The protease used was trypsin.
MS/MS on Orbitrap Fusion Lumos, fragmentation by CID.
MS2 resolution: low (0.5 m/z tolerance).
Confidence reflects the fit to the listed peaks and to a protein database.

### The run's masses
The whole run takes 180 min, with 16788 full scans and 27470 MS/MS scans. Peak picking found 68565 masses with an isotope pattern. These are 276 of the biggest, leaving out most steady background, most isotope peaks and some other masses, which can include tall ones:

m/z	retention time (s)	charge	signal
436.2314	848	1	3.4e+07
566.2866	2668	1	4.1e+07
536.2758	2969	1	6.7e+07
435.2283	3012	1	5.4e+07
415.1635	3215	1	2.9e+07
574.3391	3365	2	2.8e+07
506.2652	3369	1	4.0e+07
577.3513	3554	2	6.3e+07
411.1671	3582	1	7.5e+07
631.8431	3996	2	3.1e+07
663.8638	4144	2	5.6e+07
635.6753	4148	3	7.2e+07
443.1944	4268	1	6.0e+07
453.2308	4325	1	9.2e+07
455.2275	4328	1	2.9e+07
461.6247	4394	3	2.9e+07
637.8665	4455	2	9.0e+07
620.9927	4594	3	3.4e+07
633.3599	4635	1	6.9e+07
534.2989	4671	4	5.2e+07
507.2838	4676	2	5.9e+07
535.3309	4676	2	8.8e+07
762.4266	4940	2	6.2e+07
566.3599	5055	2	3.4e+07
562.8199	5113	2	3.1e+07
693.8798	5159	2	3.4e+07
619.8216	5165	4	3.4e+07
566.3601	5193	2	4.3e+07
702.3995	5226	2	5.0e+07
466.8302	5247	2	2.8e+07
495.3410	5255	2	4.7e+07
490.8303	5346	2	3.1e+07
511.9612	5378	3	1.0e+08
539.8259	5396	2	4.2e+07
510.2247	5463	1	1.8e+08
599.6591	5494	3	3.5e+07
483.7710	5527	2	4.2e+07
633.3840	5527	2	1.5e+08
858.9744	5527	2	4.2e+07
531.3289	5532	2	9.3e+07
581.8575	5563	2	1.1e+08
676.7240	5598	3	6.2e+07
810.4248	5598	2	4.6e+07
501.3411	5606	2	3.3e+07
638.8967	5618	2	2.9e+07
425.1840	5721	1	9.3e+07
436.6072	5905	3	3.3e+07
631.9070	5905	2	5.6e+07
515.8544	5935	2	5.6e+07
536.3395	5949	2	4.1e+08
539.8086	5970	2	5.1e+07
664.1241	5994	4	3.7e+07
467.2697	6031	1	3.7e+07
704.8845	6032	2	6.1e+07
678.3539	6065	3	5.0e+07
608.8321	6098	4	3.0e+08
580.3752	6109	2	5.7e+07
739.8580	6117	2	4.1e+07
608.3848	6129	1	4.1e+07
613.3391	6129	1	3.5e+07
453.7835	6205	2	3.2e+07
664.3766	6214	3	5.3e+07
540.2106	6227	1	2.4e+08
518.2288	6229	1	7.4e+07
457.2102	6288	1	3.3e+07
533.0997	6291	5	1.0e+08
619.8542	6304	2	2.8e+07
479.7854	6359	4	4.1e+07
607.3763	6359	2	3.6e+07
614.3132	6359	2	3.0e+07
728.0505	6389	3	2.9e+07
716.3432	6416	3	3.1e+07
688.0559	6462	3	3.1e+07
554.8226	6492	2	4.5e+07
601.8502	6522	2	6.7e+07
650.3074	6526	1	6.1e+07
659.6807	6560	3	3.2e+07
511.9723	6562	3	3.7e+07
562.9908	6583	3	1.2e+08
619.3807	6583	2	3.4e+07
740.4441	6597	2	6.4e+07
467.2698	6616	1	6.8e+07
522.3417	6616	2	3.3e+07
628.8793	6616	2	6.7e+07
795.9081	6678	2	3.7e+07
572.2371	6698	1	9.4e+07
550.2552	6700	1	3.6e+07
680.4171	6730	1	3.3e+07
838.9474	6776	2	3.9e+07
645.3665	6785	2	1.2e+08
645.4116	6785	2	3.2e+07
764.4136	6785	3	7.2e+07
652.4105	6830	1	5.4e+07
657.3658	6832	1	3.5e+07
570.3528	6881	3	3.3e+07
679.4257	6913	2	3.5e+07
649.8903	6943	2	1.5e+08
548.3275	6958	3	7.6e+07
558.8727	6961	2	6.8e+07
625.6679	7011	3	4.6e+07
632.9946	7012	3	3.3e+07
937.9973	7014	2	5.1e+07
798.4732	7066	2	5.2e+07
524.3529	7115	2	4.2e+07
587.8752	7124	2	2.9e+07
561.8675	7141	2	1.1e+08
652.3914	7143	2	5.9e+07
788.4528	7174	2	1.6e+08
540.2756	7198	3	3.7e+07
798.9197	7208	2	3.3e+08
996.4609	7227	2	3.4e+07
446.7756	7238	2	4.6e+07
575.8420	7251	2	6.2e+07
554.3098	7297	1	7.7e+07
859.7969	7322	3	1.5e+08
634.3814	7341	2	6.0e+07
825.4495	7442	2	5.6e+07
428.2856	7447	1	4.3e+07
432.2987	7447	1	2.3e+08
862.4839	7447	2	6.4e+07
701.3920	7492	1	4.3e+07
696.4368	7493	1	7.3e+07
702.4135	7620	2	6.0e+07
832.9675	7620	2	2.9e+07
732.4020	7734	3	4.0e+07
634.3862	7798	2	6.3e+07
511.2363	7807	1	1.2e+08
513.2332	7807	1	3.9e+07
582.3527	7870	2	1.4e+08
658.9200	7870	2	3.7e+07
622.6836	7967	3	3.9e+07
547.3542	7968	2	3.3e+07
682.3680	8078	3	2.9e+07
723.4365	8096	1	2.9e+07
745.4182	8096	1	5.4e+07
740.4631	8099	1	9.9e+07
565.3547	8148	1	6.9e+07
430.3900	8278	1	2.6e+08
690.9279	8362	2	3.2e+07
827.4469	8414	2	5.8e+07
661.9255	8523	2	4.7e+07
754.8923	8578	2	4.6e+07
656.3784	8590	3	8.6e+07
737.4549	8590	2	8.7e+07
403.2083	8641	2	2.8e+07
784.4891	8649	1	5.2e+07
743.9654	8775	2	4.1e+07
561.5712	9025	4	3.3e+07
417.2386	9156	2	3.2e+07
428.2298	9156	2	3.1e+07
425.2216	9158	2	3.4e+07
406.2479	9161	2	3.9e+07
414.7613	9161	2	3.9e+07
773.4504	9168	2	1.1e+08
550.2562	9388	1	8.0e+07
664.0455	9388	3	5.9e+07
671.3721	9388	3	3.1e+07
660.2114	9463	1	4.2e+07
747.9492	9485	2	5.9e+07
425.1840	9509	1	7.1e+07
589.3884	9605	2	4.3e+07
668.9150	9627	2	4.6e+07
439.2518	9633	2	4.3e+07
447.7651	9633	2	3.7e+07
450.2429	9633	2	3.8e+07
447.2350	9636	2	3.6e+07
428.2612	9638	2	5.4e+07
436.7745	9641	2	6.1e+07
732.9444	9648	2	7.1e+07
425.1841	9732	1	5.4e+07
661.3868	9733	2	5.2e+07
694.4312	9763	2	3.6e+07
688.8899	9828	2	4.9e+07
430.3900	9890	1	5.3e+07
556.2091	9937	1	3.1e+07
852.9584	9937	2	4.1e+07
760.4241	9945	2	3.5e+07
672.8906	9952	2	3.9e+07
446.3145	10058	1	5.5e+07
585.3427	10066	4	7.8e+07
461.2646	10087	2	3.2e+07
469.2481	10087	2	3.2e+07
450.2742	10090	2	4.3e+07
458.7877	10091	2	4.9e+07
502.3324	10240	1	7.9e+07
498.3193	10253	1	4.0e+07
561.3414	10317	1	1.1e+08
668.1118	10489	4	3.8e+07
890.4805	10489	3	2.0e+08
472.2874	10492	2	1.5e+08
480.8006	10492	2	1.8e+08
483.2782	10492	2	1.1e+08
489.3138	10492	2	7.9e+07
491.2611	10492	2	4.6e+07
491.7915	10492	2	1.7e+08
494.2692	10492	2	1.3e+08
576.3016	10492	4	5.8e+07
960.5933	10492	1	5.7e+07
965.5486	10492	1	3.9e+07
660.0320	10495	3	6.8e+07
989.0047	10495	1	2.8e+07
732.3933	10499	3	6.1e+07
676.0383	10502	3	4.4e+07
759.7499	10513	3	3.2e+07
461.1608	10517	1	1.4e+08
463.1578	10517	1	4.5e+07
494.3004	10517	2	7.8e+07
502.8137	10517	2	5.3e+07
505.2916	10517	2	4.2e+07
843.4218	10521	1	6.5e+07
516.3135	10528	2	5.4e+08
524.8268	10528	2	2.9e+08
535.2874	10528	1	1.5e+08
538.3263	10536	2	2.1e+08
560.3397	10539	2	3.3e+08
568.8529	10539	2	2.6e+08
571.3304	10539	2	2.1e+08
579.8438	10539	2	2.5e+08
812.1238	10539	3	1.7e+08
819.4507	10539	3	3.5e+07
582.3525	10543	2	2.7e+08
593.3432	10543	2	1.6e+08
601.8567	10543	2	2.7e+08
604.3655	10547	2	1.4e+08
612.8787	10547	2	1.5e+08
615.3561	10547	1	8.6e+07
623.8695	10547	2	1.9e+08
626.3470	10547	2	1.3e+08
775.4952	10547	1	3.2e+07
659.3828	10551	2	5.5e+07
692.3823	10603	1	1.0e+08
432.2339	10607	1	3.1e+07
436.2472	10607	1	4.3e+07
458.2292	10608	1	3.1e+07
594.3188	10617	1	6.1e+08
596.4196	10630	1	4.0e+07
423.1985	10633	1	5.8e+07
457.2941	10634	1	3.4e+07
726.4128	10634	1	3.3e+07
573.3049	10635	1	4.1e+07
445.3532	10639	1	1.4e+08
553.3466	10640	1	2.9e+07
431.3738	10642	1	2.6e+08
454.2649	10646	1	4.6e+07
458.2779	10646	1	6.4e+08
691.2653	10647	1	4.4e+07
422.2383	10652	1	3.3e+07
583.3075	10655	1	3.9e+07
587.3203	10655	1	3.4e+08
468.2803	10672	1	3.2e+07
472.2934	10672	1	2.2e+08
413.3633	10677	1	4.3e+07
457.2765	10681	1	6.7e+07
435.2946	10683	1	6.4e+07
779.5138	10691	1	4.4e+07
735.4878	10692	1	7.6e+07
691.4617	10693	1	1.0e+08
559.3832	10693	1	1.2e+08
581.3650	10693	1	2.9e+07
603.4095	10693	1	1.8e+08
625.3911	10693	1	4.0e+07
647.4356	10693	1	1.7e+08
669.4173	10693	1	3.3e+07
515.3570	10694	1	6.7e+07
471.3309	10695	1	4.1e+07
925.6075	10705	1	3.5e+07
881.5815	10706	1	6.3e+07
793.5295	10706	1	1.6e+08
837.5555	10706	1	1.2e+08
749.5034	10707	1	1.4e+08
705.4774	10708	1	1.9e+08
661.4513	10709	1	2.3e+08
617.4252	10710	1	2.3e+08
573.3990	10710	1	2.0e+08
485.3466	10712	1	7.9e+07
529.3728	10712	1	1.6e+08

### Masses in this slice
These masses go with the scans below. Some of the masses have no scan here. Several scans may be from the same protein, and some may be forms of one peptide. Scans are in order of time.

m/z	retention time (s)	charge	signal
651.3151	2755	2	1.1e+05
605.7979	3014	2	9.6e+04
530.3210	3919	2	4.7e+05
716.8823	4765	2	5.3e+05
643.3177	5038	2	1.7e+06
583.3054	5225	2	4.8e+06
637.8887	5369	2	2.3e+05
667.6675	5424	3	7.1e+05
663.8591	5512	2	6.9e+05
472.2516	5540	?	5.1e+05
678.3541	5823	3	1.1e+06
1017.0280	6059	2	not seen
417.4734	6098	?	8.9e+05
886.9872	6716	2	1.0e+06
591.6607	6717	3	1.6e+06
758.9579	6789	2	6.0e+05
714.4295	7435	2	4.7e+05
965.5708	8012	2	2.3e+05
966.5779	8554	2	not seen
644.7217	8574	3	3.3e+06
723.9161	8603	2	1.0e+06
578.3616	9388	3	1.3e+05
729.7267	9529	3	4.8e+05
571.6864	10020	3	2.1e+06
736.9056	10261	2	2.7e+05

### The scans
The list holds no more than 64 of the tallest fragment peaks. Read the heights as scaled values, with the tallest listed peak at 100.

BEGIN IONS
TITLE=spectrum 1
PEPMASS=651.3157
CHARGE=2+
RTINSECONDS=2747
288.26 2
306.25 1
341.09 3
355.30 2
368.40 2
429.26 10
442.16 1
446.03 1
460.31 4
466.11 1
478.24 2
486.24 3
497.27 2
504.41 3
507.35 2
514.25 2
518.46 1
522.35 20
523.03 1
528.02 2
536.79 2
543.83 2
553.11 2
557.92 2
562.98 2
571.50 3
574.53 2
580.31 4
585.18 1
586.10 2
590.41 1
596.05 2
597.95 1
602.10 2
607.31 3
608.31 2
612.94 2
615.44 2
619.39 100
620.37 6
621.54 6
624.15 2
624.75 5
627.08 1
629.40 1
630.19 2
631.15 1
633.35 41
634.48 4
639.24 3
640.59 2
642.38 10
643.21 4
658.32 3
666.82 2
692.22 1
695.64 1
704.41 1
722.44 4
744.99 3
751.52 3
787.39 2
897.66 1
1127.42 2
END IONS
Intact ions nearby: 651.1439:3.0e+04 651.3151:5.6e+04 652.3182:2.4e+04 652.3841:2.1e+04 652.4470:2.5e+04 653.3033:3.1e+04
Potential peptides:
1. [TMT6plex]-TEM[Oxidation]DEYIR, good
Peaks accounted for: 288.26 is y2; 460.31 is b2; 486.24 is y7++; 580.31 is y4; 607.31 is b3; 608.31 is b3 isotope; 642.38 is prec-H2O++; 722.44 is b4

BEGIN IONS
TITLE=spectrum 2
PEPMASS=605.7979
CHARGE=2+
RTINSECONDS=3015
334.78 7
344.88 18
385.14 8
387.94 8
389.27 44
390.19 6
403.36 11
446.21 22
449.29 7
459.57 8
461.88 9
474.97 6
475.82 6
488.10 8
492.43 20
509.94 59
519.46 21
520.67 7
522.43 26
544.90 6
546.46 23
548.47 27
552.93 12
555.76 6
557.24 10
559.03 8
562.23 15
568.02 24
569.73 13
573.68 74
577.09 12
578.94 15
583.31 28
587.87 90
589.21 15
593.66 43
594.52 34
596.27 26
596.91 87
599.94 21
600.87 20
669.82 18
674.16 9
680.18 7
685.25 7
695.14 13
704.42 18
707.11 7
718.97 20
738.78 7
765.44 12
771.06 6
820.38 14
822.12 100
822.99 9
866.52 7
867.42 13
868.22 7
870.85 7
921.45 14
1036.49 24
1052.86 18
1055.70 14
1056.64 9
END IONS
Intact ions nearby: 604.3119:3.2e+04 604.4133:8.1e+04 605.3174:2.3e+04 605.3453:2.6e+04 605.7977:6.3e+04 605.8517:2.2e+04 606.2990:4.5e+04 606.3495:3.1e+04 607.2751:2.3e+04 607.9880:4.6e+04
Potential peptides:
1. [TMT6plex]-DFSQDVDR, firm
Peaks accounted for: 389.27 is y3; 390.19 is y3 isotope; 596.91 is prec-H2O++; 707.11 is b4; 822.12 is b5; 822.99 is b5 isotope; 921.45 is b6; 1036.49 is b7

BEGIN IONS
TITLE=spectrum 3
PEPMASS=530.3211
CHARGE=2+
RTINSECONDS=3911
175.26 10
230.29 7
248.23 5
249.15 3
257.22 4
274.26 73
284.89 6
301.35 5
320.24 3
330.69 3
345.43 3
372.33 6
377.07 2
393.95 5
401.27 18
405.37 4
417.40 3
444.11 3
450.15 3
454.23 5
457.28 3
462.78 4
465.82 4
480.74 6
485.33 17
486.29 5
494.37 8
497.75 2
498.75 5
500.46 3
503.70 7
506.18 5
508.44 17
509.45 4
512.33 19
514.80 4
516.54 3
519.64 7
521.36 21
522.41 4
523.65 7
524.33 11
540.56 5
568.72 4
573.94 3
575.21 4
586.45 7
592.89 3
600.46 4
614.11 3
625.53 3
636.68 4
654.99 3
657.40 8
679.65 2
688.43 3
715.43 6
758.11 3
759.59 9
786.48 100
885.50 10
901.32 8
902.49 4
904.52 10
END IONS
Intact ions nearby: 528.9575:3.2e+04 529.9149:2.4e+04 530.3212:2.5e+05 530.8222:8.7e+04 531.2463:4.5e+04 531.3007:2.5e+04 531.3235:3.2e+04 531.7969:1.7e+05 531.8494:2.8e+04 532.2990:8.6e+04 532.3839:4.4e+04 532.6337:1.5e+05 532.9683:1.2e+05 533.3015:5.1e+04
Potential peptides:
1. [TMT6plex]-AAITAEVR, firm
Peaks accounted for: 175.26 is y1; 257.22 is y2-NH3; 274.26 is y2; 301.35 is b1; 372.33 is b2; 485.33 is b3; 486.29 is b3 isotope; 521.36 is prec-H2O++; 586.45 is b4; 657.40 is b5; 688.43 is y6; 759.59 is y7; 786.48 is b6; 885.50 is b7

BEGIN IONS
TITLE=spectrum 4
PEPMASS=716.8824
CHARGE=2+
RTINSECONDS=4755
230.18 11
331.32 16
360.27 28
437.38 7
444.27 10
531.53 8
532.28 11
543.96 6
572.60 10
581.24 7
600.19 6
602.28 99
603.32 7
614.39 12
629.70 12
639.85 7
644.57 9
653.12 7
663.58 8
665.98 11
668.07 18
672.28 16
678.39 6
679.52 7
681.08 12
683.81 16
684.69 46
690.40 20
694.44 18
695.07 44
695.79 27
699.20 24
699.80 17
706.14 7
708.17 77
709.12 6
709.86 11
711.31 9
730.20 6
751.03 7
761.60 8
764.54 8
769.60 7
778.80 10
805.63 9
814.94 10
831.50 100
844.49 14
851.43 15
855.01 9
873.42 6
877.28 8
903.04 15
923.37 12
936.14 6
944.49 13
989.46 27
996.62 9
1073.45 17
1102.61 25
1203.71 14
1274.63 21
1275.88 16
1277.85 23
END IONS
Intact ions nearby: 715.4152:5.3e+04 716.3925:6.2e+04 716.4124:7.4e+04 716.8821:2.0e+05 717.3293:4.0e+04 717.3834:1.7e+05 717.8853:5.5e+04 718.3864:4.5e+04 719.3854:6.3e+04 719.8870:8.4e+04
Potential peptides:
1. [TMT6plex]-TISANDLENAR, firm
Peaks accounted for: 331.32 is b1; 360.27 is y3; 444.27 is b2; 531.53 is b3; 602.28 is y5 or b4; 708.17 is prec-H2O++; 831.50 is y7 or b6; 944.49 is b7; 989.46 is y9; 1073.45 is b8; 1102.61 is y10

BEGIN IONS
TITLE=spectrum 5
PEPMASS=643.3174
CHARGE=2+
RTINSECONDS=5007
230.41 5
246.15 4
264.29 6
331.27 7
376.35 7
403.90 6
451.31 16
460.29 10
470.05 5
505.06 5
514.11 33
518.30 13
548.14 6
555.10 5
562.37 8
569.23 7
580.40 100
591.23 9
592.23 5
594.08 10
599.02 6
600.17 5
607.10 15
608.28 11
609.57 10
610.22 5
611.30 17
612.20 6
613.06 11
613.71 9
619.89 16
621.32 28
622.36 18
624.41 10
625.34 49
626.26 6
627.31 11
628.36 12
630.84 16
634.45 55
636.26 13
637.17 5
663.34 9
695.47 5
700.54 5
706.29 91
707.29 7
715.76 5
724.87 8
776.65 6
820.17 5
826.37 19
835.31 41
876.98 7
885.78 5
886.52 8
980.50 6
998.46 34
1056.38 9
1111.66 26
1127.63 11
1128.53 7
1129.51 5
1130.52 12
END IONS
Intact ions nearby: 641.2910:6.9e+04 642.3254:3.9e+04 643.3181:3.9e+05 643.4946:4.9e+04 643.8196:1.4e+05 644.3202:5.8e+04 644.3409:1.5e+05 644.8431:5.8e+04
Compared with scan 1, the neutral mass is about 16.00 Da lighter. Shared peaks include that scan's b2 and y4. Moved by the same mass: that scan's b3 to 591.23, b4 to 706.29.
Potential peptides:
1. [TMT6plex]-TEMDEYIR, firm
Peaks accounted for: 331.27 is b1; 451.31 is y3; 460.29 is b2; 562.37 is y4-H2O; 580.40 is y4; 591.23 is b3; 634.45 is prec-H2O++; 695.47 is y5; 706.29 is b4; 707.29 is b4 isotope; 826.37 is y6; 835.31 is b5; 980.50 is b6-H2O; 998.46 is b6; 1111.66 is b7

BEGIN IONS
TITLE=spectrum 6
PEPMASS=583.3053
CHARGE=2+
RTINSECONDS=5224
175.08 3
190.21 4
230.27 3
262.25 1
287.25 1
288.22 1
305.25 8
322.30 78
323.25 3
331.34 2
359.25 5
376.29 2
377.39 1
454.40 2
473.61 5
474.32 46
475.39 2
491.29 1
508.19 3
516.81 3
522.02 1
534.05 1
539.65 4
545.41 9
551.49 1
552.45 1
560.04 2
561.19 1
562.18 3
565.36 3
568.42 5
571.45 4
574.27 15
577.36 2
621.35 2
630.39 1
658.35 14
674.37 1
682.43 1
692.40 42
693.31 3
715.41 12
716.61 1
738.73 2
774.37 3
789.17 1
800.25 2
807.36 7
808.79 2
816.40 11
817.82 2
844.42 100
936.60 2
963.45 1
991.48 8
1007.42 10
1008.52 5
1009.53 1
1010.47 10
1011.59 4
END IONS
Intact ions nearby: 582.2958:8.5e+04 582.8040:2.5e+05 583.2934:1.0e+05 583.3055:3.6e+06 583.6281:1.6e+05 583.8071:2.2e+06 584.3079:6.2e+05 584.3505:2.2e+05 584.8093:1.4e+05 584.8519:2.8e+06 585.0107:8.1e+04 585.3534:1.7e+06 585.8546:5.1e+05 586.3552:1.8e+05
Potential peptides:
1. [TMT6plex]-EDALGEFR, firm
Peaks accounted for: 175.08 is y1; 305.25 is y2-NH3; 322.30 is y2; 359.25 is b1; 474.32 is b2; 475.39 is b2 isotope; 508.19 is y4; 545.41 is b3; 574.27 is prec-H2O++; 658.35 is b4; 692.40 is y6; 693.31 is y6 isotope; 715.41 is b5; 716.61 is b5 isotope; 807.36 is y7; 816.40 is a6; 844.42 is b6; 991.48 is b7

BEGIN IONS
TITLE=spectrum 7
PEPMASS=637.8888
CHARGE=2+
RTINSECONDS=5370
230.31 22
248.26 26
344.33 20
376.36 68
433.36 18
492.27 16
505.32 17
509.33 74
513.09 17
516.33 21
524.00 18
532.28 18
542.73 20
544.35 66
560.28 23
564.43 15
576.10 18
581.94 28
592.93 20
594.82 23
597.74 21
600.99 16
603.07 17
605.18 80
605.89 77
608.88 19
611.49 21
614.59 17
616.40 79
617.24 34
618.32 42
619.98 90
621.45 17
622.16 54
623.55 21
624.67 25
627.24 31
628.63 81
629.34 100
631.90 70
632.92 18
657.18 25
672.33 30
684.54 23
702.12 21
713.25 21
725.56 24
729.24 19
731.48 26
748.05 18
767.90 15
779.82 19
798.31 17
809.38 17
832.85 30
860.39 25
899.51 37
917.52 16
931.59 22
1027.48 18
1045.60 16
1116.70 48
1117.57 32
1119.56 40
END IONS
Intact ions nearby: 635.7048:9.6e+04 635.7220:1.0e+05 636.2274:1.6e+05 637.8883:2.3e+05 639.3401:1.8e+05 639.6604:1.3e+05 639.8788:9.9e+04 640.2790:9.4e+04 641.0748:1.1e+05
Potential peptides:
1. [TMT6plex]-NAELIEK[TMT6plex], firm
Peaks accounted for: 344.33 is b1; 376.36 is y1; 505.32 is y2; 516.33 is a3; 544.35 is b3; 618.32 is y3; 628.63 is prec-H2O++; 657.18 is b4; 731.48 is y4; 860.39 is y5; 899.51 is b6; 931.59 is y6

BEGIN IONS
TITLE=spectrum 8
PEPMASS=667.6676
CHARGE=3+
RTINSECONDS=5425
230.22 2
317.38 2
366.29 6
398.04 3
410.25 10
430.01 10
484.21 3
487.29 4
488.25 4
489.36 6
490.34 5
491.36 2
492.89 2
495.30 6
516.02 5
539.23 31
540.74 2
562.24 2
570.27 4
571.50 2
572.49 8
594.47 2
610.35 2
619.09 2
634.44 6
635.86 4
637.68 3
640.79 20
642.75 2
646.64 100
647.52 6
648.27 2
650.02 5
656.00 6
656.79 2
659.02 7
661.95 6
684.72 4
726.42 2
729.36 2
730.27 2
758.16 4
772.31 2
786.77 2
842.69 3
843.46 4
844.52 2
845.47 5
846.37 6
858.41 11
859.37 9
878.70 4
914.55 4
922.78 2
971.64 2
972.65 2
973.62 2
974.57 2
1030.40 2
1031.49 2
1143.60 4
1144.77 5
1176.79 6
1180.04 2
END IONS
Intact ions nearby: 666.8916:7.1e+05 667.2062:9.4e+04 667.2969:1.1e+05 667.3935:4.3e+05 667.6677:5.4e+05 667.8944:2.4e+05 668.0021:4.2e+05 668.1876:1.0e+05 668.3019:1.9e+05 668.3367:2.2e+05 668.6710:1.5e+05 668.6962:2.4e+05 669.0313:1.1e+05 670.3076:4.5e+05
Potential peptides:
1. [TMT6plex]-AEIEGEIGDSHM[Oxidation]GLAAR, firm
Peaks accounted for: 634.44 is y6; 729.36 is b5; 858.41 is y8 or b6; 971.64 is b7; 973.62 is y9; 974.57 is y9 isotope; 1030.40 is y10

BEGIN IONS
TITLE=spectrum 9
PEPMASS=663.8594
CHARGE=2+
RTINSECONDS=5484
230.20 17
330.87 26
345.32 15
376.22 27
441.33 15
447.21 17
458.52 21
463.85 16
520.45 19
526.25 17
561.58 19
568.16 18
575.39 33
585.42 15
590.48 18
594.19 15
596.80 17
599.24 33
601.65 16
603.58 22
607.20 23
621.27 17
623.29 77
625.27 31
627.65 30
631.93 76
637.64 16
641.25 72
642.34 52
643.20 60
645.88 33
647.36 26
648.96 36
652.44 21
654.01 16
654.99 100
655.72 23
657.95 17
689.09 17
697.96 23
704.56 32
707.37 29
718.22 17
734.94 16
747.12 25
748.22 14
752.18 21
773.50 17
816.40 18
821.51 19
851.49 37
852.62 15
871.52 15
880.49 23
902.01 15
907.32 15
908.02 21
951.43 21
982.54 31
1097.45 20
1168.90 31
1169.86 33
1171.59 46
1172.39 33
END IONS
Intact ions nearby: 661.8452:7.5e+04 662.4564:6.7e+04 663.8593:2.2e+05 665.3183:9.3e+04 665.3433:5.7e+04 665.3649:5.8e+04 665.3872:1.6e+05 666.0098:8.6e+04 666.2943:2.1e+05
Potential peptides:
1. [TMT6plex]-DMFEQAK[TMT6plex], firm
Peaks accounted for: 345.32 is b1; 376.22 is y1; 447.21 is y2; 575.39 is y3; 623.29 is b3; 654.99 is prec-H2O++; 704.56 is y4; 851.49 is y5; 852.62 is y5 isotope; 880.49 is b5; 951.43 is b6; 982.54 is y6

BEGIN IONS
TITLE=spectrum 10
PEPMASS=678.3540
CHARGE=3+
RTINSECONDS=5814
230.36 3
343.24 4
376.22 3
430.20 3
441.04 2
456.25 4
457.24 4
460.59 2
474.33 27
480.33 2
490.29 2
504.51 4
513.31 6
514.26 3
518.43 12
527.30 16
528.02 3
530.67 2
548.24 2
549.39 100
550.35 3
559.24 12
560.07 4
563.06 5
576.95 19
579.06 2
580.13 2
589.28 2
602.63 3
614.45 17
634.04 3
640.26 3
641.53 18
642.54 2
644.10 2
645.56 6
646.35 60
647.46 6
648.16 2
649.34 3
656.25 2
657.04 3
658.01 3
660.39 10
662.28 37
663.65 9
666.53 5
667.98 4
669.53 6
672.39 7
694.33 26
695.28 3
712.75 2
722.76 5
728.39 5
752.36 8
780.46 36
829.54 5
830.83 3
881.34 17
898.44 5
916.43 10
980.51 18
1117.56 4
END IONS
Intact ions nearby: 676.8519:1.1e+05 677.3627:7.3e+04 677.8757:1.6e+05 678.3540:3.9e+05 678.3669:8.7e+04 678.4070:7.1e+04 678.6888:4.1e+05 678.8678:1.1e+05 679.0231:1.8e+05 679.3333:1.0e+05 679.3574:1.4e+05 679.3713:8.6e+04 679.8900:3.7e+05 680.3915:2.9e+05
Potential peptides:
1. [TMT6plex]-GITINTSHVEYDTPTR, firm
Peaks accounted for: 456.25 is y4-H2O; 457.24 is y4-NH3; 474.33 is y4; 518.43 is b8-H2O++; 527.30 is b8++; 559.24 is y9++; 576.95 is b9++; 589.28 is y5; 614.45 is b4; 641.53 is b10++; 728.39 is b5; 752.36 is y6; 780.46 is b12++; 829.54 is b6; 881.34 is y7; 916.43 is b7; 980.51 is y8; 1117.56 is y9

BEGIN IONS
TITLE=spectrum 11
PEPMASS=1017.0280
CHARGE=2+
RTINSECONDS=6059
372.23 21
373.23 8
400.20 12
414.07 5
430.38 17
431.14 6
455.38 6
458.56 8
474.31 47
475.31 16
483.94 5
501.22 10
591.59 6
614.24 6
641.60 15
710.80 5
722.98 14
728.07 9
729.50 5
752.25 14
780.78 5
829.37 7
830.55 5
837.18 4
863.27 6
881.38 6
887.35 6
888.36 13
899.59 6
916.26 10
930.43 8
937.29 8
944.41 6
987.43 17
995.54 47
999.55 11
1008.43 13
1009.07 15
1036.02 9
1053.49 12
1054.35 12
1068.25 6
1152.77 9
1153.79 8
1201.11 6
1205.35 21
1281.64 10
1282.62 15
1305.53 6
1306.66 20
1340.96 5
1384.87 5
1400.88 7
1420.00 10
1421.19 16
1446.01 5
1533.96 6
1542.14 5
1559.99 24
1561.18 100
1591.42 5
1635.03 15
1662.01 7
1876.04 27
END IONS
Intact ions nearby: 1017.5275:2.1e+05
The same neutral mass as scan 10, at another charge, but 4 min later. Recurring here: that scan's b4, b6, b7, b10++, y4, y6 and y7.
Potential peptides:
1. [TMT6plex]-GITINTSHVEYDTPTR, firm
Peaks accounted for: 372.23 is a2; 400.20 is b2; 474.31 is y4; 475.31 is y4 isotope; 501.22 is b3; 614.24 is b4; 641.60 is b10++; 722.98 is b11++; 752.25 is y6; 829.37 is b6; 863.27 is y7-H2O; 881.38 is y7; 888.36 is a7; 899.59 is b7-NH3; 916.26 is b7; 1053.49 is b8; 1152.77 is b9; 1153.79 is b9 isotope; 1281.64 is b10; 1305.53 is y11

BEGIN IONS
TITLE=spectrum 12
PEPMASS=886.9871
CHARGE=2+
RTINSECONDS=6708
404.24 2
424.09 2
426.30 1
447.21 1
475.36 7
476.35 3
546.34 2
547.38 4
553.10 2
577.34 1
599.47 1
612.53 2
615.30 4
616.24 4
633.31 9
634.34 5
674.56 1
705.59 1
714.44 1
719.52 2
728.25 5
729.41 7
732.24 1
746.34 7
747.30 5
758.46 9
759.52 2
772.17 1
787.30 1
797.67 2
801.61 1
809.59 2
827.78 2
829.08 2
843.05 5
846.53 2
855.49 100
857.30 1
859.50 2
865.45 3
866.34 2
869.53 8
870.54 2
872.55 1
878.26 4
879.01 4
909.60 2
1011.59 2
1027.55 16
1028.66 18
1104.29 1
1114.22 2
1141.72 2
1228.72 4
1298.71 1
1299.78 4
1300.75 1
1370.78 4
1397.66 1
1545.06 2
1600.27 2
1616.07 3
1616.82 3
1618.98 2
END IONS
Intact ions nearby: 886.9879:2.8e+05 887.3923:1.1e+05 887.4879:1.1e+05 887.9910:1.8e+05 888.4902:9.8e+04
Potential peptides:
1. [TMT6plex]-SSAASIPLNVEAQTR, firm
Peaks accounted for: 546.34 is b4; 615.30 is b5-H2O; 633.31 is b5; 634.34 is b5 isotope; 728.25 is b6-H2O; 746.34 is b6; 1027.55 is y9; 1141.72 is a10

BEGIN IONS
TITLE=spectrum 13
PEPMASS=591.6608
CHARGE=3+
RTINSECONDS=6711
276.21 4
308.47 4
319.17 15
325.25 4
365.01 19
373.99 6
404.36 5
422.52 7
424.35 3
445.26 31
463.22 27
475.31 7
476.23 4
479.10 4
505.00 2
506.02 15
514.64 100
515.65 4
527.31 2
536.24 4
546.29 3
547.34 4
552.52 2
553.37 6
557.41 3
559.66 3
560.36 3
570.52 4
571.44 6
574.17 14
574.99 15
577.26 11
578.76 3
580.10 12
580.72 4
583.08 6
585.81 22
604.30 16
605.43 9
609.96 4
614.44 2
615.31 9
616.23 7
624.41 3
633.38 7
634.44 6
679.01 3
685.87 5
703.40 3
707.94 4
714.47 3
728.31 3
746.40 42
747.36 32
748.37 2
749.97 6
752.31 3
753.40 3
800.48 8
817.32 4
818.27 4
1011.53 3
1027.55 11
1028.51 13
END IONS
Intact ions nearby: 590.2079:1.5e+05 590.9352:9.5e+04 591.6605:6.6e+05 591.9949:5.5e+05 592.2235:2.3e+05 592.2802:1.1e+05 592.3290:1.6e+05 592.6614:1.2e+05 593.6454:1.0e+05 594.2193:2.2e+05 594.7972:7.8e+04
Same neutral mass as scan 12, at another charge and at about the same time. Shared peaks include scan 12's b4, b5, b6 and y9.
Potential peptides:
1. [TMT6plex]-SSAASIPLNVEAQTR, firm
Peaks accounted for: 276.21 is y2; 514.64 is y9++; 546.29 is b4; 604.30 is y5; 614.44 is y11++; 615.31 is b5-H2O; 633.38 is b5; 703.40 is y6; 746.40 is b6; 1027.55 is y9

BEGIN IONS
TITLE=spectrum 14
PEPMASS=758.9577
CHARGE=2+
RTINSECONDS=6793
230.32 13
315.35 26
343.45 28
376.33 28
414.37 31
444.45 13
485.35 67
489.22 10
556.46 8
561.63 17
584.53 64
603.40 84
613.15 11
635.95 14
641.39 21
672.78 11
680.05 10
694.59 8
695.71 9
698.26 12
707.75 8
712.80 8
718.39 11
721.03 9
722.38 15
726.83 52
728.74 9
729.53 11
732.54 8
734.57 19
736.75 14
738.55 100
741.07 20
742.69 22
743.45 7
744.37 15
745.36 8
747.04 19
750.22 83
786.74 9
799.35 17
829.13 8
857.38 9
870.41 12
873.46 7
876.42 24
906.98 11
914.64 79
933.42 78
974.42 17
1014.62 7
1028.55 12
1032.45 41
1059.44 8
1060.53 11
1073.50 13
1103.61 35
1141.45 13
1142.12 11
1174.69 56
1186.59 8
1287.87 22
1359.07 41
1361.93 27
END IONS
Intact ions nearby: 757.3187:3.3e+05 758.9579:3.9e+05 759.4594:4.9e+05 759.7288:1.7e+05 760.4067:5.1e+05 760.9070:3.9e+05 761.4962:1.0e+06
Potential peptides:
1. [TMT6plex]-IAAVGGTDNLK[TMT6plex], firm
Peaks accounted for: 315.35 is a1; 343.45 is b1; 376.33 is y1; 414.37 is b2; 485.35 is b3; 489.22 is y2; 556.46 is a4; 584.53 is b4; 603.40 is y3; 641.39 is b5; 698.26 is b6; 718.39 is y4; 750.22 is prec-H2O++; 799.35 is b7; 876.42 is y6; 914.64 is b8; 933.42 is y7; 1014.62 is y8-H2O; 1028.55 is b9; 1032.45 is y8; 1103.61 is y9; 1141.45 is b10; 1174.69 is y10

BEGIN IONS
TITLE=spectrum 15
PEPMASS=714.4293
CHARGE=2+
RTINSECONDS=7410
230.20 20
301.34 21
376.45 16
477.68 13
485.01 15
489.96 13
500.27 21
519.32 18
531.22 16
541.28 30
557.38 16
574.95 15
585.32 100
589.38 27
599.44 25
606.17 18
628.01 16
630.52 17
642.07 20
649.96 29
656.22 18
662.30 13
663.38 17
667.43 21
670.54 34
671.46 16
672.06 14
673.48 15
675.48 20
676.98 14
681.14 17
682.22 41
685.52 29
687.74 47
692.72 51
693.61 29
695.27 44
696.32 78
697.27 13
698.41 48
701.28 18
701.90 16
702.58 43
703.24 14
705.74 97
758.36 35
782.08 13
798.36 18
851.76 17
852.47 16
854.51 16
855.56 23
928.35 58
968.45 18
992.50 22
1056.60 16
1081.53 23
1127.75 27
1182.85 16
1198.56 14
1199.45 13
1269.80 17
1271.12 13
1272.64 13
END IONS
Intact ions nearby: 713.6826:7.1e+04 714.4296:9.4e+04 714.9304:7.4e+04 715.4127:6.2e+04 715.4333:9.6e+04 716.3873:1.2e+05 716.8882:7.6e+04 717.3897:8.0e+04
Potential peptides:
1. [TMT6plex]-AAQGIGAGLLTAR, firm
Peaks accounted for: 301.34 is b1; 500.27 is b3; 557.38 is b4; 630.52 is y6; 670.54 is b5; 671.46 is b5 isotope; 701.28 is y7; 705.74 is prec-H2O++; 758.36 is y8; 798.36 is b7; 854.51 is y9-NH3; 855.56 is b8; 928.35 is y10; 968.45 is b9; 1056.60 is y11; 1081.53 is b10; 1127.75 is y12; 1182.85 is b11

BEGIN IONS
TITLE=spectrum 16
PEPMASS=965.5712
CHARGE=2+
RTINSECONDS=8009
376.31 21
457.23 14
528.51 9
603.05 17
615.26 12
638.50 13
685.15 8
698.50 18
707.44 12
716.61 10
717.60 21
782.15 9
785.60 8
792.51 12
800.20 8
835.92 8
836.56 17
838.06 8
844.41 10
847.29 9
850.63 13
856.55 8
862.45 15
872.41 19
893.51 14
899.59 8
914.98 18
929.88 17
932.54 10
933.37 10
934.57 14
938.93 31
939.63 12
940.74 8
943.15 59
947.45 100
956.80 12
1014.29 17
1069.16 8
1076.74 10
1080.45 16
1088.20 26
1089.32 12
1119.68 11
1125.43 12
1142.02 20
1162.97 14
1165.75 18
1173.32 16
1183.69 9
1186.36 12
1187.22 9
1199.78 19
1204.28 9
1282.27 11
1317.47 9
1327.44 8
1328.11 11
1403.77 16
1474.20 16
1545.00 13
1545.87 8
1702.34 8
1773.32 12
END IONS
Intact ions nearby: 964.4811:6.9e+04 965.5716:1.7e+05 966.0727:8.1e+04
Potential peptides:
1. [TMT6plex]-GVAASEQTLIQVQK[TMT6plex], firm
Peaks accounted for: 376.31 is y1; 457.23 is b3; 528.51 is b4; 615.26 is b5; 844.41 is y5; 872.41 is b7; 939.63 is y6-H2O; 940.74 is y6-H2O isotope; 956.80 is prec-H2O++; 1199.78 is b10; 1327.44 is b11; 1545.00 is y12; 1545.87 is y12 isotope

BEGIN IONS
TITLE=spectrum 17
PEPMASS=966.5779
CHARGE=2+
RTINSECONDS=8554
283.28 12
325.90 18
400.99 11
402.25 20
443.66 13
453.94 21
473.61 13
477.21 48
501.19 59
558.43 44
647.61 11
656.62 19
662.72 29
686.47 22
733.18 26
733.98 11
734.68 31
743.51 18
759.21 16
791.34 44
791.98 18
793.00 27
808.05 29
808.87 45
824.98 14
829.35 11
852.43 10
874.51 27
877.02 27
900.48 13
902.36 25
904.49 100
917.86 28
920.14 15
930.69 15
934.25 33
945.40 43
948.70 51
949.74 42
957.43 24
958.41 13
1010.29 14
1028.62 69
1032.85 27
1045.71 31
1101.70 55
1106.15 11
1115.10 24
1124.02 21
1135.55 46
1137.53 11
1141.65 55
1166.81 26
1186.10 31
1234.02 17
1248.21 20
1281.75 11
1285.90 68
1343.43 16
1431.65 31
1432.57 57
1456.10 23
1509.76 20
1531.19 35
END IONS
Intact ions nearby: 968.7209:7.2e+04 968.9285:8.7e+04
Potential peptides:
1. [TMT6plex]-TAVGQTIQIGSGITK[TMT6plex], firm
Peaks accounted for: 402.25 is b2; 477.21 is y2; 501.19 is b3; 558.43 is b4; 647.61 is y4; 686.47 is b5; 734.68 is y5; 791.34 is y6; 900.48 is b7; 904.49 is y7; 957.43 is prec-H2O++; 1028.62 is b8; 1032.85 is y8; 1141.65 is b9; 1285.90 is b11; 1431.65 is y12; 1531.19 is y13

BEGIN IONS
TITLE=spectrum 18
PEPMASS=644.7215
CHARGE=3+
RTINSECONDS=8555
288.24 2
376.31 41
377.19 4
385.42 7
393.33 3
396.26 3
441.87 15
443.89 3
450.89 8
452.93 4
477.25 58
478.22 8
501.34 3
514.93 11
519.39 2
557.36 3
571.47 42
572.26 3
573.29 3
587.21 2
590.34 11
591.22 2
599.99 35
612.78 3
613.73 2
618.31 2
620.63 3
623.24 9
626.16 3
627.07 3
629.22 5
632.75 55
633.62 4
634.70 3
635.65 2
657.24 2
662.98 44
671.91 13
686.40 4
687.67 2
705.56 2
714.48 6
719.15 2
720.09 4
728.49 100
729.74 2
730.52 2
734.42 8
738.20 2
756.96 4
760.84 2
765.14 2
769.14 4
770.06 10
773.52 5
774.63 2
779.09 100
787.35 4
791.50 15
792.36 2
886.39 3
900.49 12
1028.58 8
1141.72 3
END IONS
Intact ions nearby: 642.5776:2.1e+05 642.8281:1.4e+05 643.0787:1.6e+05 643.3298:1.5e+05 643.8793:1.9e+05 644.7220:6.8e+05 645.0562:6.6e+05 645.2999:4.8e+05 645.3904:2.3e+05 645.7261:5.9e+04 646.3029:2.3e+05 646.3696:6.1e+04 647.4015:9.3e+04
The same neutral mass as scan 17, in a different charge state and at about the same time. Shared peaks include that scan's b3, b5, b7, b8, b9, y2, y5 and y6.
Potential peptides:
1. [TMT6plex]-TAVGQTIQIGSGITK[TMT6plex], firm
Peaks accounted for: 376.31 is y1; 377.19 is y1 isotope; 396.26 is y6++; 441.87 is b7-H2O++; 450.89 is b7++; 452.93 is y7++; 477.25 is y2; 478.22 is y2 isotope; 501.34 is b3; 514.93 is b8++; 571.47 is b9++; 590.34 is y3; 591.22 is y3 isotope; 599.99 is b10++; 662.98 is b12-H2O++; 671.91 is b12++; 686.40 is b5; 728.49 is b13++; 734.42 is y5; 770.06 is b14-H2O++; 773.52 is y6-H2O; 774.63 is y6-H2O isotope; 779.09 is b14++; 787.35 is b6; 791.50 is y6; 792.36 is y6 isotope; 900.49 is b7; 1028.58 is b8; 1141.72 is b9

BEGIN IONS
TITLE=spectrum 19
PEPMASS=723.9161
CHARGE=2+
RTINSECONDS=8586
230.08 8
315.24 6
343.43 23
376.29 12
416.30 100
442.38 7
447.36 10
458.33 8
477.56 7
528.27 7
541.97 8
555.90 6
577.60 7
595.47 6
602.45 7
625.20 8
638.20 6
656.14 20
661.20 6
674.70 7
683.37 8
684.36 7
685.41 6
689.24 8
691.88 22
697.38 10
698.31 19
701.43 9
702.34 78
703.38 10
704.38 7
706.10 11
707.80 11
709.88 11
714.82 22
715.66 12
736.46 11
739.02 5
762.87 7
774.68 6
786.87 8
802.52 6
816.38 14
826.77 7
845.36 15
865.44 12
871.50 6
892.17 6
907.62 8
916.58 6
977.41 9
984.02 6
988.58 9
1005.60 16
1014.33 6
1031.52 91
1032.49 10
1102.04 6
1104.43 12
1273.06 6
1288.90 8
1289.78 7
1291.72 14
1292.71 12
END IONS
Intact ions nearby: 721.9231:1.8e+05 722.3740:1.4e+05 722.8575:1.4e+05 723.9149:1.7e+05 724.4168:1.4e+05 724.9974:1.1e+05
Potential peptides:
1. [TMT6plex]-LVQQFADAGIR, firm
Peaks accounted for: 315.24 is a1; 343.43 is b1; 416.30 is y4; 442.38 is b2; 602.45 is y6; 698.31 is b4; 714.82 is prec-H2O++; 845.36 is b5; 916.58 is b6; 988.58 is y9-NH3; 1005.60 is y9; 1031.52 is b7; 1032.49 is b7 isotope; 1104.43 is y10

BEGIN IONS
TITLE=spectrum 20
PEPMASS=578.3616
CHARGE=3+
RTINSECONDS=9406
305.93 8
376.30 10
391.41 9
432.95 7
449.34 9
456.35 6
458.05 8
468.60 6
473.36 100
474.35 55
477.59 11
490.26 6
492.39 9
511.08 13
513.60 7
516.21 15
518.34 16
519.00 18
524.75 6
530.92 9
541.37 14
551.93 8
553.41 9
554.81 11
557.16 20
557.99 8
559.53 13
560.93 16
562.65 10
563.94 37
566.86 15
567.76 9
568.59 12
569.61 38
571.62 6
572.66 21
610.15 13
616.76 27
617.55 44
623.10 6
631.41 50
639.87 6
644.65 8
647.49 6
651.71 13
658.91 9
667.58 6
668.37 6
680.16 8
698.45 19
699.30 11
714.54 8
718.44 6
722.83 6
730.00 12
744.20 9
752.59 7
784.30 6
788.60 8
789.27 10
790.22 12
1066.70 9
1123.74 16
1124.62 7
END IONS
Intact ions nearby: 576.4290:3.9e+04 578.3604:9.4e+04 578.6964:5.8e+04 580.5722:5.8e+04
Potential peptides:
1. [TMT6plex]-LLIEPTGLGHPK[TMT6plex], firm
Peaks accounted for: 305.93 is y3++; 376.30 is y1; 473.36 is y2; 477.59 is b7++; 518.34 is y8++; 541.37 is a3; 553.41 is b9-H2O++; 562.65 is b9++; 569.61 is b3; 572.66 is prec-H2O+++; 639.87 is y10++; 667.58 is y4; 698.45 is b4; 1066.70 is b8; 1123.74 is b9; 1124.62 is b9 isotope

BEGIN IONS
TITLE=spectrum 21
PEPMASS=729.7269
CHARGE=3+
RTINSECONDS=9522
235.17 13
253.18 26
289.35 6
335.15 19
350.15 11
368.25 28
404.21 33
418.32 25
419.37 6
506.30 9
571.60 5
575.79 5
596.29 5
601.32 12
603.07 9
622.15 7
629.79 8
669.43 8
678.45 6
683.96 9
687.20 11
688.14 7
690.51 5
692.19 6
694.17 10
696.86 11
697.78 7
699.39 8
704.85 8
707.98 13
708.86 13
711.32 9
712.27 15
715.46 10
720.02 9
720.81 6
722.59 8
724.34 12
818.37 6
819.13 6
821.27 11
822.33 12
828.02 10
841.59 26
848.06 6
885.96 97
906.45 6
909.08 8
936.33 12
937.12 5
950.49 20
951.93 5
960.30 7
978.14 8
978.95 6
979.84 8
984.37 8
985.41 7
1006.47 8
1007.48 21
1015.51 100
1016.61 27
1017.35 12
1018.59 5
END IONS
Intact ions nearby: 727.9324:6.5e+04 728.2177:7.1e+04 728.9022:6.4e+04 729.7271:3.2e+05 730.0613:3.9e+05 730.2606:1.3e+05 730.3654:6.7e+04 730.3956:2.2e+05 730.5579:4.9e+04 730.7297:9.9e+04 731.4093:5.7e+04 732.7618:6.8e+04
Potential peptides:
1. [TMT6plex]-FESEVYILSK[TMT6plex]DEGGR, firm
Peaks accounted for: 289.35 is y3; 418.32 is y4; 419.37 is y4 isotope; 506.30 is b2; 683.96 is y10++; 821.27 is b5; 828.02 is b10++; 841.59 is y13++; 885.96 is b11++; 950.49 is b12++; 984.37 is b6; 1007.48 is b14++

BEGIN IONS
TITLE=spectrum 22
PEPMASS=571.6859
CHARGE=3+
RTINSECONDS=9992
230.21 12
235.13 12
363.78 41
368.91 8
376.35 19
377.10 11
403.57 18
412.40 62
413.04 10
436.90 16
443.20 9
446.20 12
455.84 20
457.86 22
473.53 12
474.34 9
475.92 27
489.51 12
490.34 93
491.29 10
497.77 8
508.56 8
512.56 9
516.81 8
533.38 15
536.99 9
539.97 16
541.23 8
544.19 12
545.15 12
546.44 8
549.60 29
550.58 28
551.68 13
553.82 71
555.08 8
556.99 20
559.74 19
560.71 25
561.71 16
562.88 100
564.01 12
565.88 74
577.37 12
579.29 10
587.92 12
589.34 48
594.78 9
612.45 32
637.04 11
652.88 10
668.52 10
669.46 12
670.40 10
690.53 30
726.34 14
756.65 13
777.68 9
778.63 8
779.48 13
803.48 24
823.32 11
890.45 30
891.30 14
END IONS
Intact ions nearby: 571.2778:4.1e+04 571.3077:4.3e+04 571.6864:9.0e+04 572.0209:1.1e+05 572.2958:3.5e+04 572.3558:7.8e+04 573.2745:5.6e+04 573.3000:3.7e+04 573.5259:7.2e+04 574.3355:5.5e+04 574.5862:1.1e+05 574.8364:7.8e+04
Potential peptides:
1. [TMT6plex]-FTVLISPHVNK[TMT6plex], firm
Peaks accounted for: 363.78 is y4++; 376.35 is y1; 412.40 is y5++; 455.84 is y6++; 490.34 is y2; 491.29 is y2 isotope; 512.56 is y7++; 553.82 is b8-H2O++; 562.88 is b8++; 565.88 is prec-H2O+++; 577.37 is b3; 589.34 is y3; 612.45 is b9++; 690.53 is b4; 726.34 is y4; 803.48 is b5; 890.45 is b6; 891.30 is b6 isotope

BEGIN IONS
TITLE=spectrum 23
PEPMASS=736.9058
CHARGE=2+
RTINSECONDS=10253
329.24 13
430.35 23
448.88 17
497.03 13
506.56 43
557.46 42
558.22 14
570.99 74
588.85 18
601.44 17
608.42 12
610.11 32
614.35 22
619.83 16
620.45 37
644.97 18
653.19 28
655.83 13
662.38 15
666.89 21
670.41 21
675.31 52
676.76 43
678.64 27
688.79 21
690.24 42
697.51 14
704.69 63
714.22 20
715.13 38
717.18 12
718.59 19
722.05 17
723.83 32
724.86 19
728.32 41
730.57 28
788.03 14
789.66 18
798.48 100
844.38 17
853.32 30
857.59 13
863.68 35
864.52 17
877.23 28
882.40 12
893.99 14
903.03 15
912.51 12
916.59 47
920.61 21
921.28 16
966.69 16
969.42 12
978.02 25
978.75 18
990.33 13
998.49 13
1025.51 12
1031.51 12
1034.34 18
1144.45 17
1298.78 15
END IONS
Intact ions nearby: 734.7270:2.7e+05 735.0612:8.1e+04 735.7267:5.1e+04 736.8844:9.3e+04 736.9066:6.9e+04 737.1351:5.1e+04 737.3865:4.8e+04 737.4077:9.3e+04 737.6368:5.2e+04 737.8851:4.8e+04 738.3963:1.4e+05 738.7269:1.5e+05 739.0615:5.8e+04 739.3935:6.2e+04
Potential peptides:
1. [TMT6plex]-VIDIWAAANDR, good
Peaks accounted for: 329.24 is b1; 557.46 is b3; 670.41 is b4; 728.32 is prec-H2O++; 916.59 is y8; 998.49 is b7; 1031.51 is y9; 1298.78 is b10

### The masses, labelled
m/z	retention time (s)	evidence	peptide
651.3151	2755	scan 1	[TMT6plex]-TEM[Oxidation]DEYIR
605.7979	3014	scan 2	[TMT6plex]-DFSQDVDR
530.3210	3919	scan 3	[TMT6plex]-AAITAEVR
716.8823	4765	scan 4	[TMT6plex]-TISANDLENAR
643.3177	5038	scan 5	[TMT6plex]-TEMDEYIR
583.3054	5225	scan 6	[TMT6plex]-EDALGEFR
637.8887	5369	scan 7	[TMT6plex]-NAELIEK[TMT6plex]
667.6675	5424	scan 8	[TMT6plex]-AEIEGEIGDSHM[Oxidation]GLAAR
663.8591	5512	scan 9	[TMT6plex]-DMFEQAK[TMT6plex]
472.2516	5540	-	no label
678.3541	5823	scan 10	[TMT6plex]-GITINTSHVEYDTPTR
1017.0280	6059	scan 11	[TMT6plex]-GITINTSHVEYDTPTR
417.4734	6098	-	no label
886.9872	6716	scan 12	[TMT6plex]-SSAASIPLNVEAQTR
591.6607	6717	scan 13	[TMT6plex]-SSAASIPLNVEAQTR
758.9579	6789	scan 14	[TMT6plex]-IAAVGGTDNLK[TMT6plex]
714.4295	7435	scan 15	[TMT6plex]-AAQGIGAGLLTAR
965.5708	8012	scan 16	[TMT6plex]-GVAASEQTLIQVQK[TMT6plex]
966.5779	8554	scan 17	[TMT6plex]-TAVGQTIQIGSGITK[TMT6plex]
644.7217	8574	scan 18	[TMT6plex]-TAVGQTIQIGSGITK[TMT6plex]
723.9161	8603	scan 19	[TMT6plex]-LVQQFADAGIR
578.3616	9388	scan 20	[TMT6plex]-LLIEPTGLGHPK[TMT6plex]
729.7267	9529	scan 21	[TMT6plex]-FESEVYILSK[TMT6plex]DEGGR
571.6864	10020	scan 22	[TMT6plex]-FTVLISPHVNK[TMT6plex]
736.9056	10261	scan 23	[TMT6plex]-VIDIWAAANDR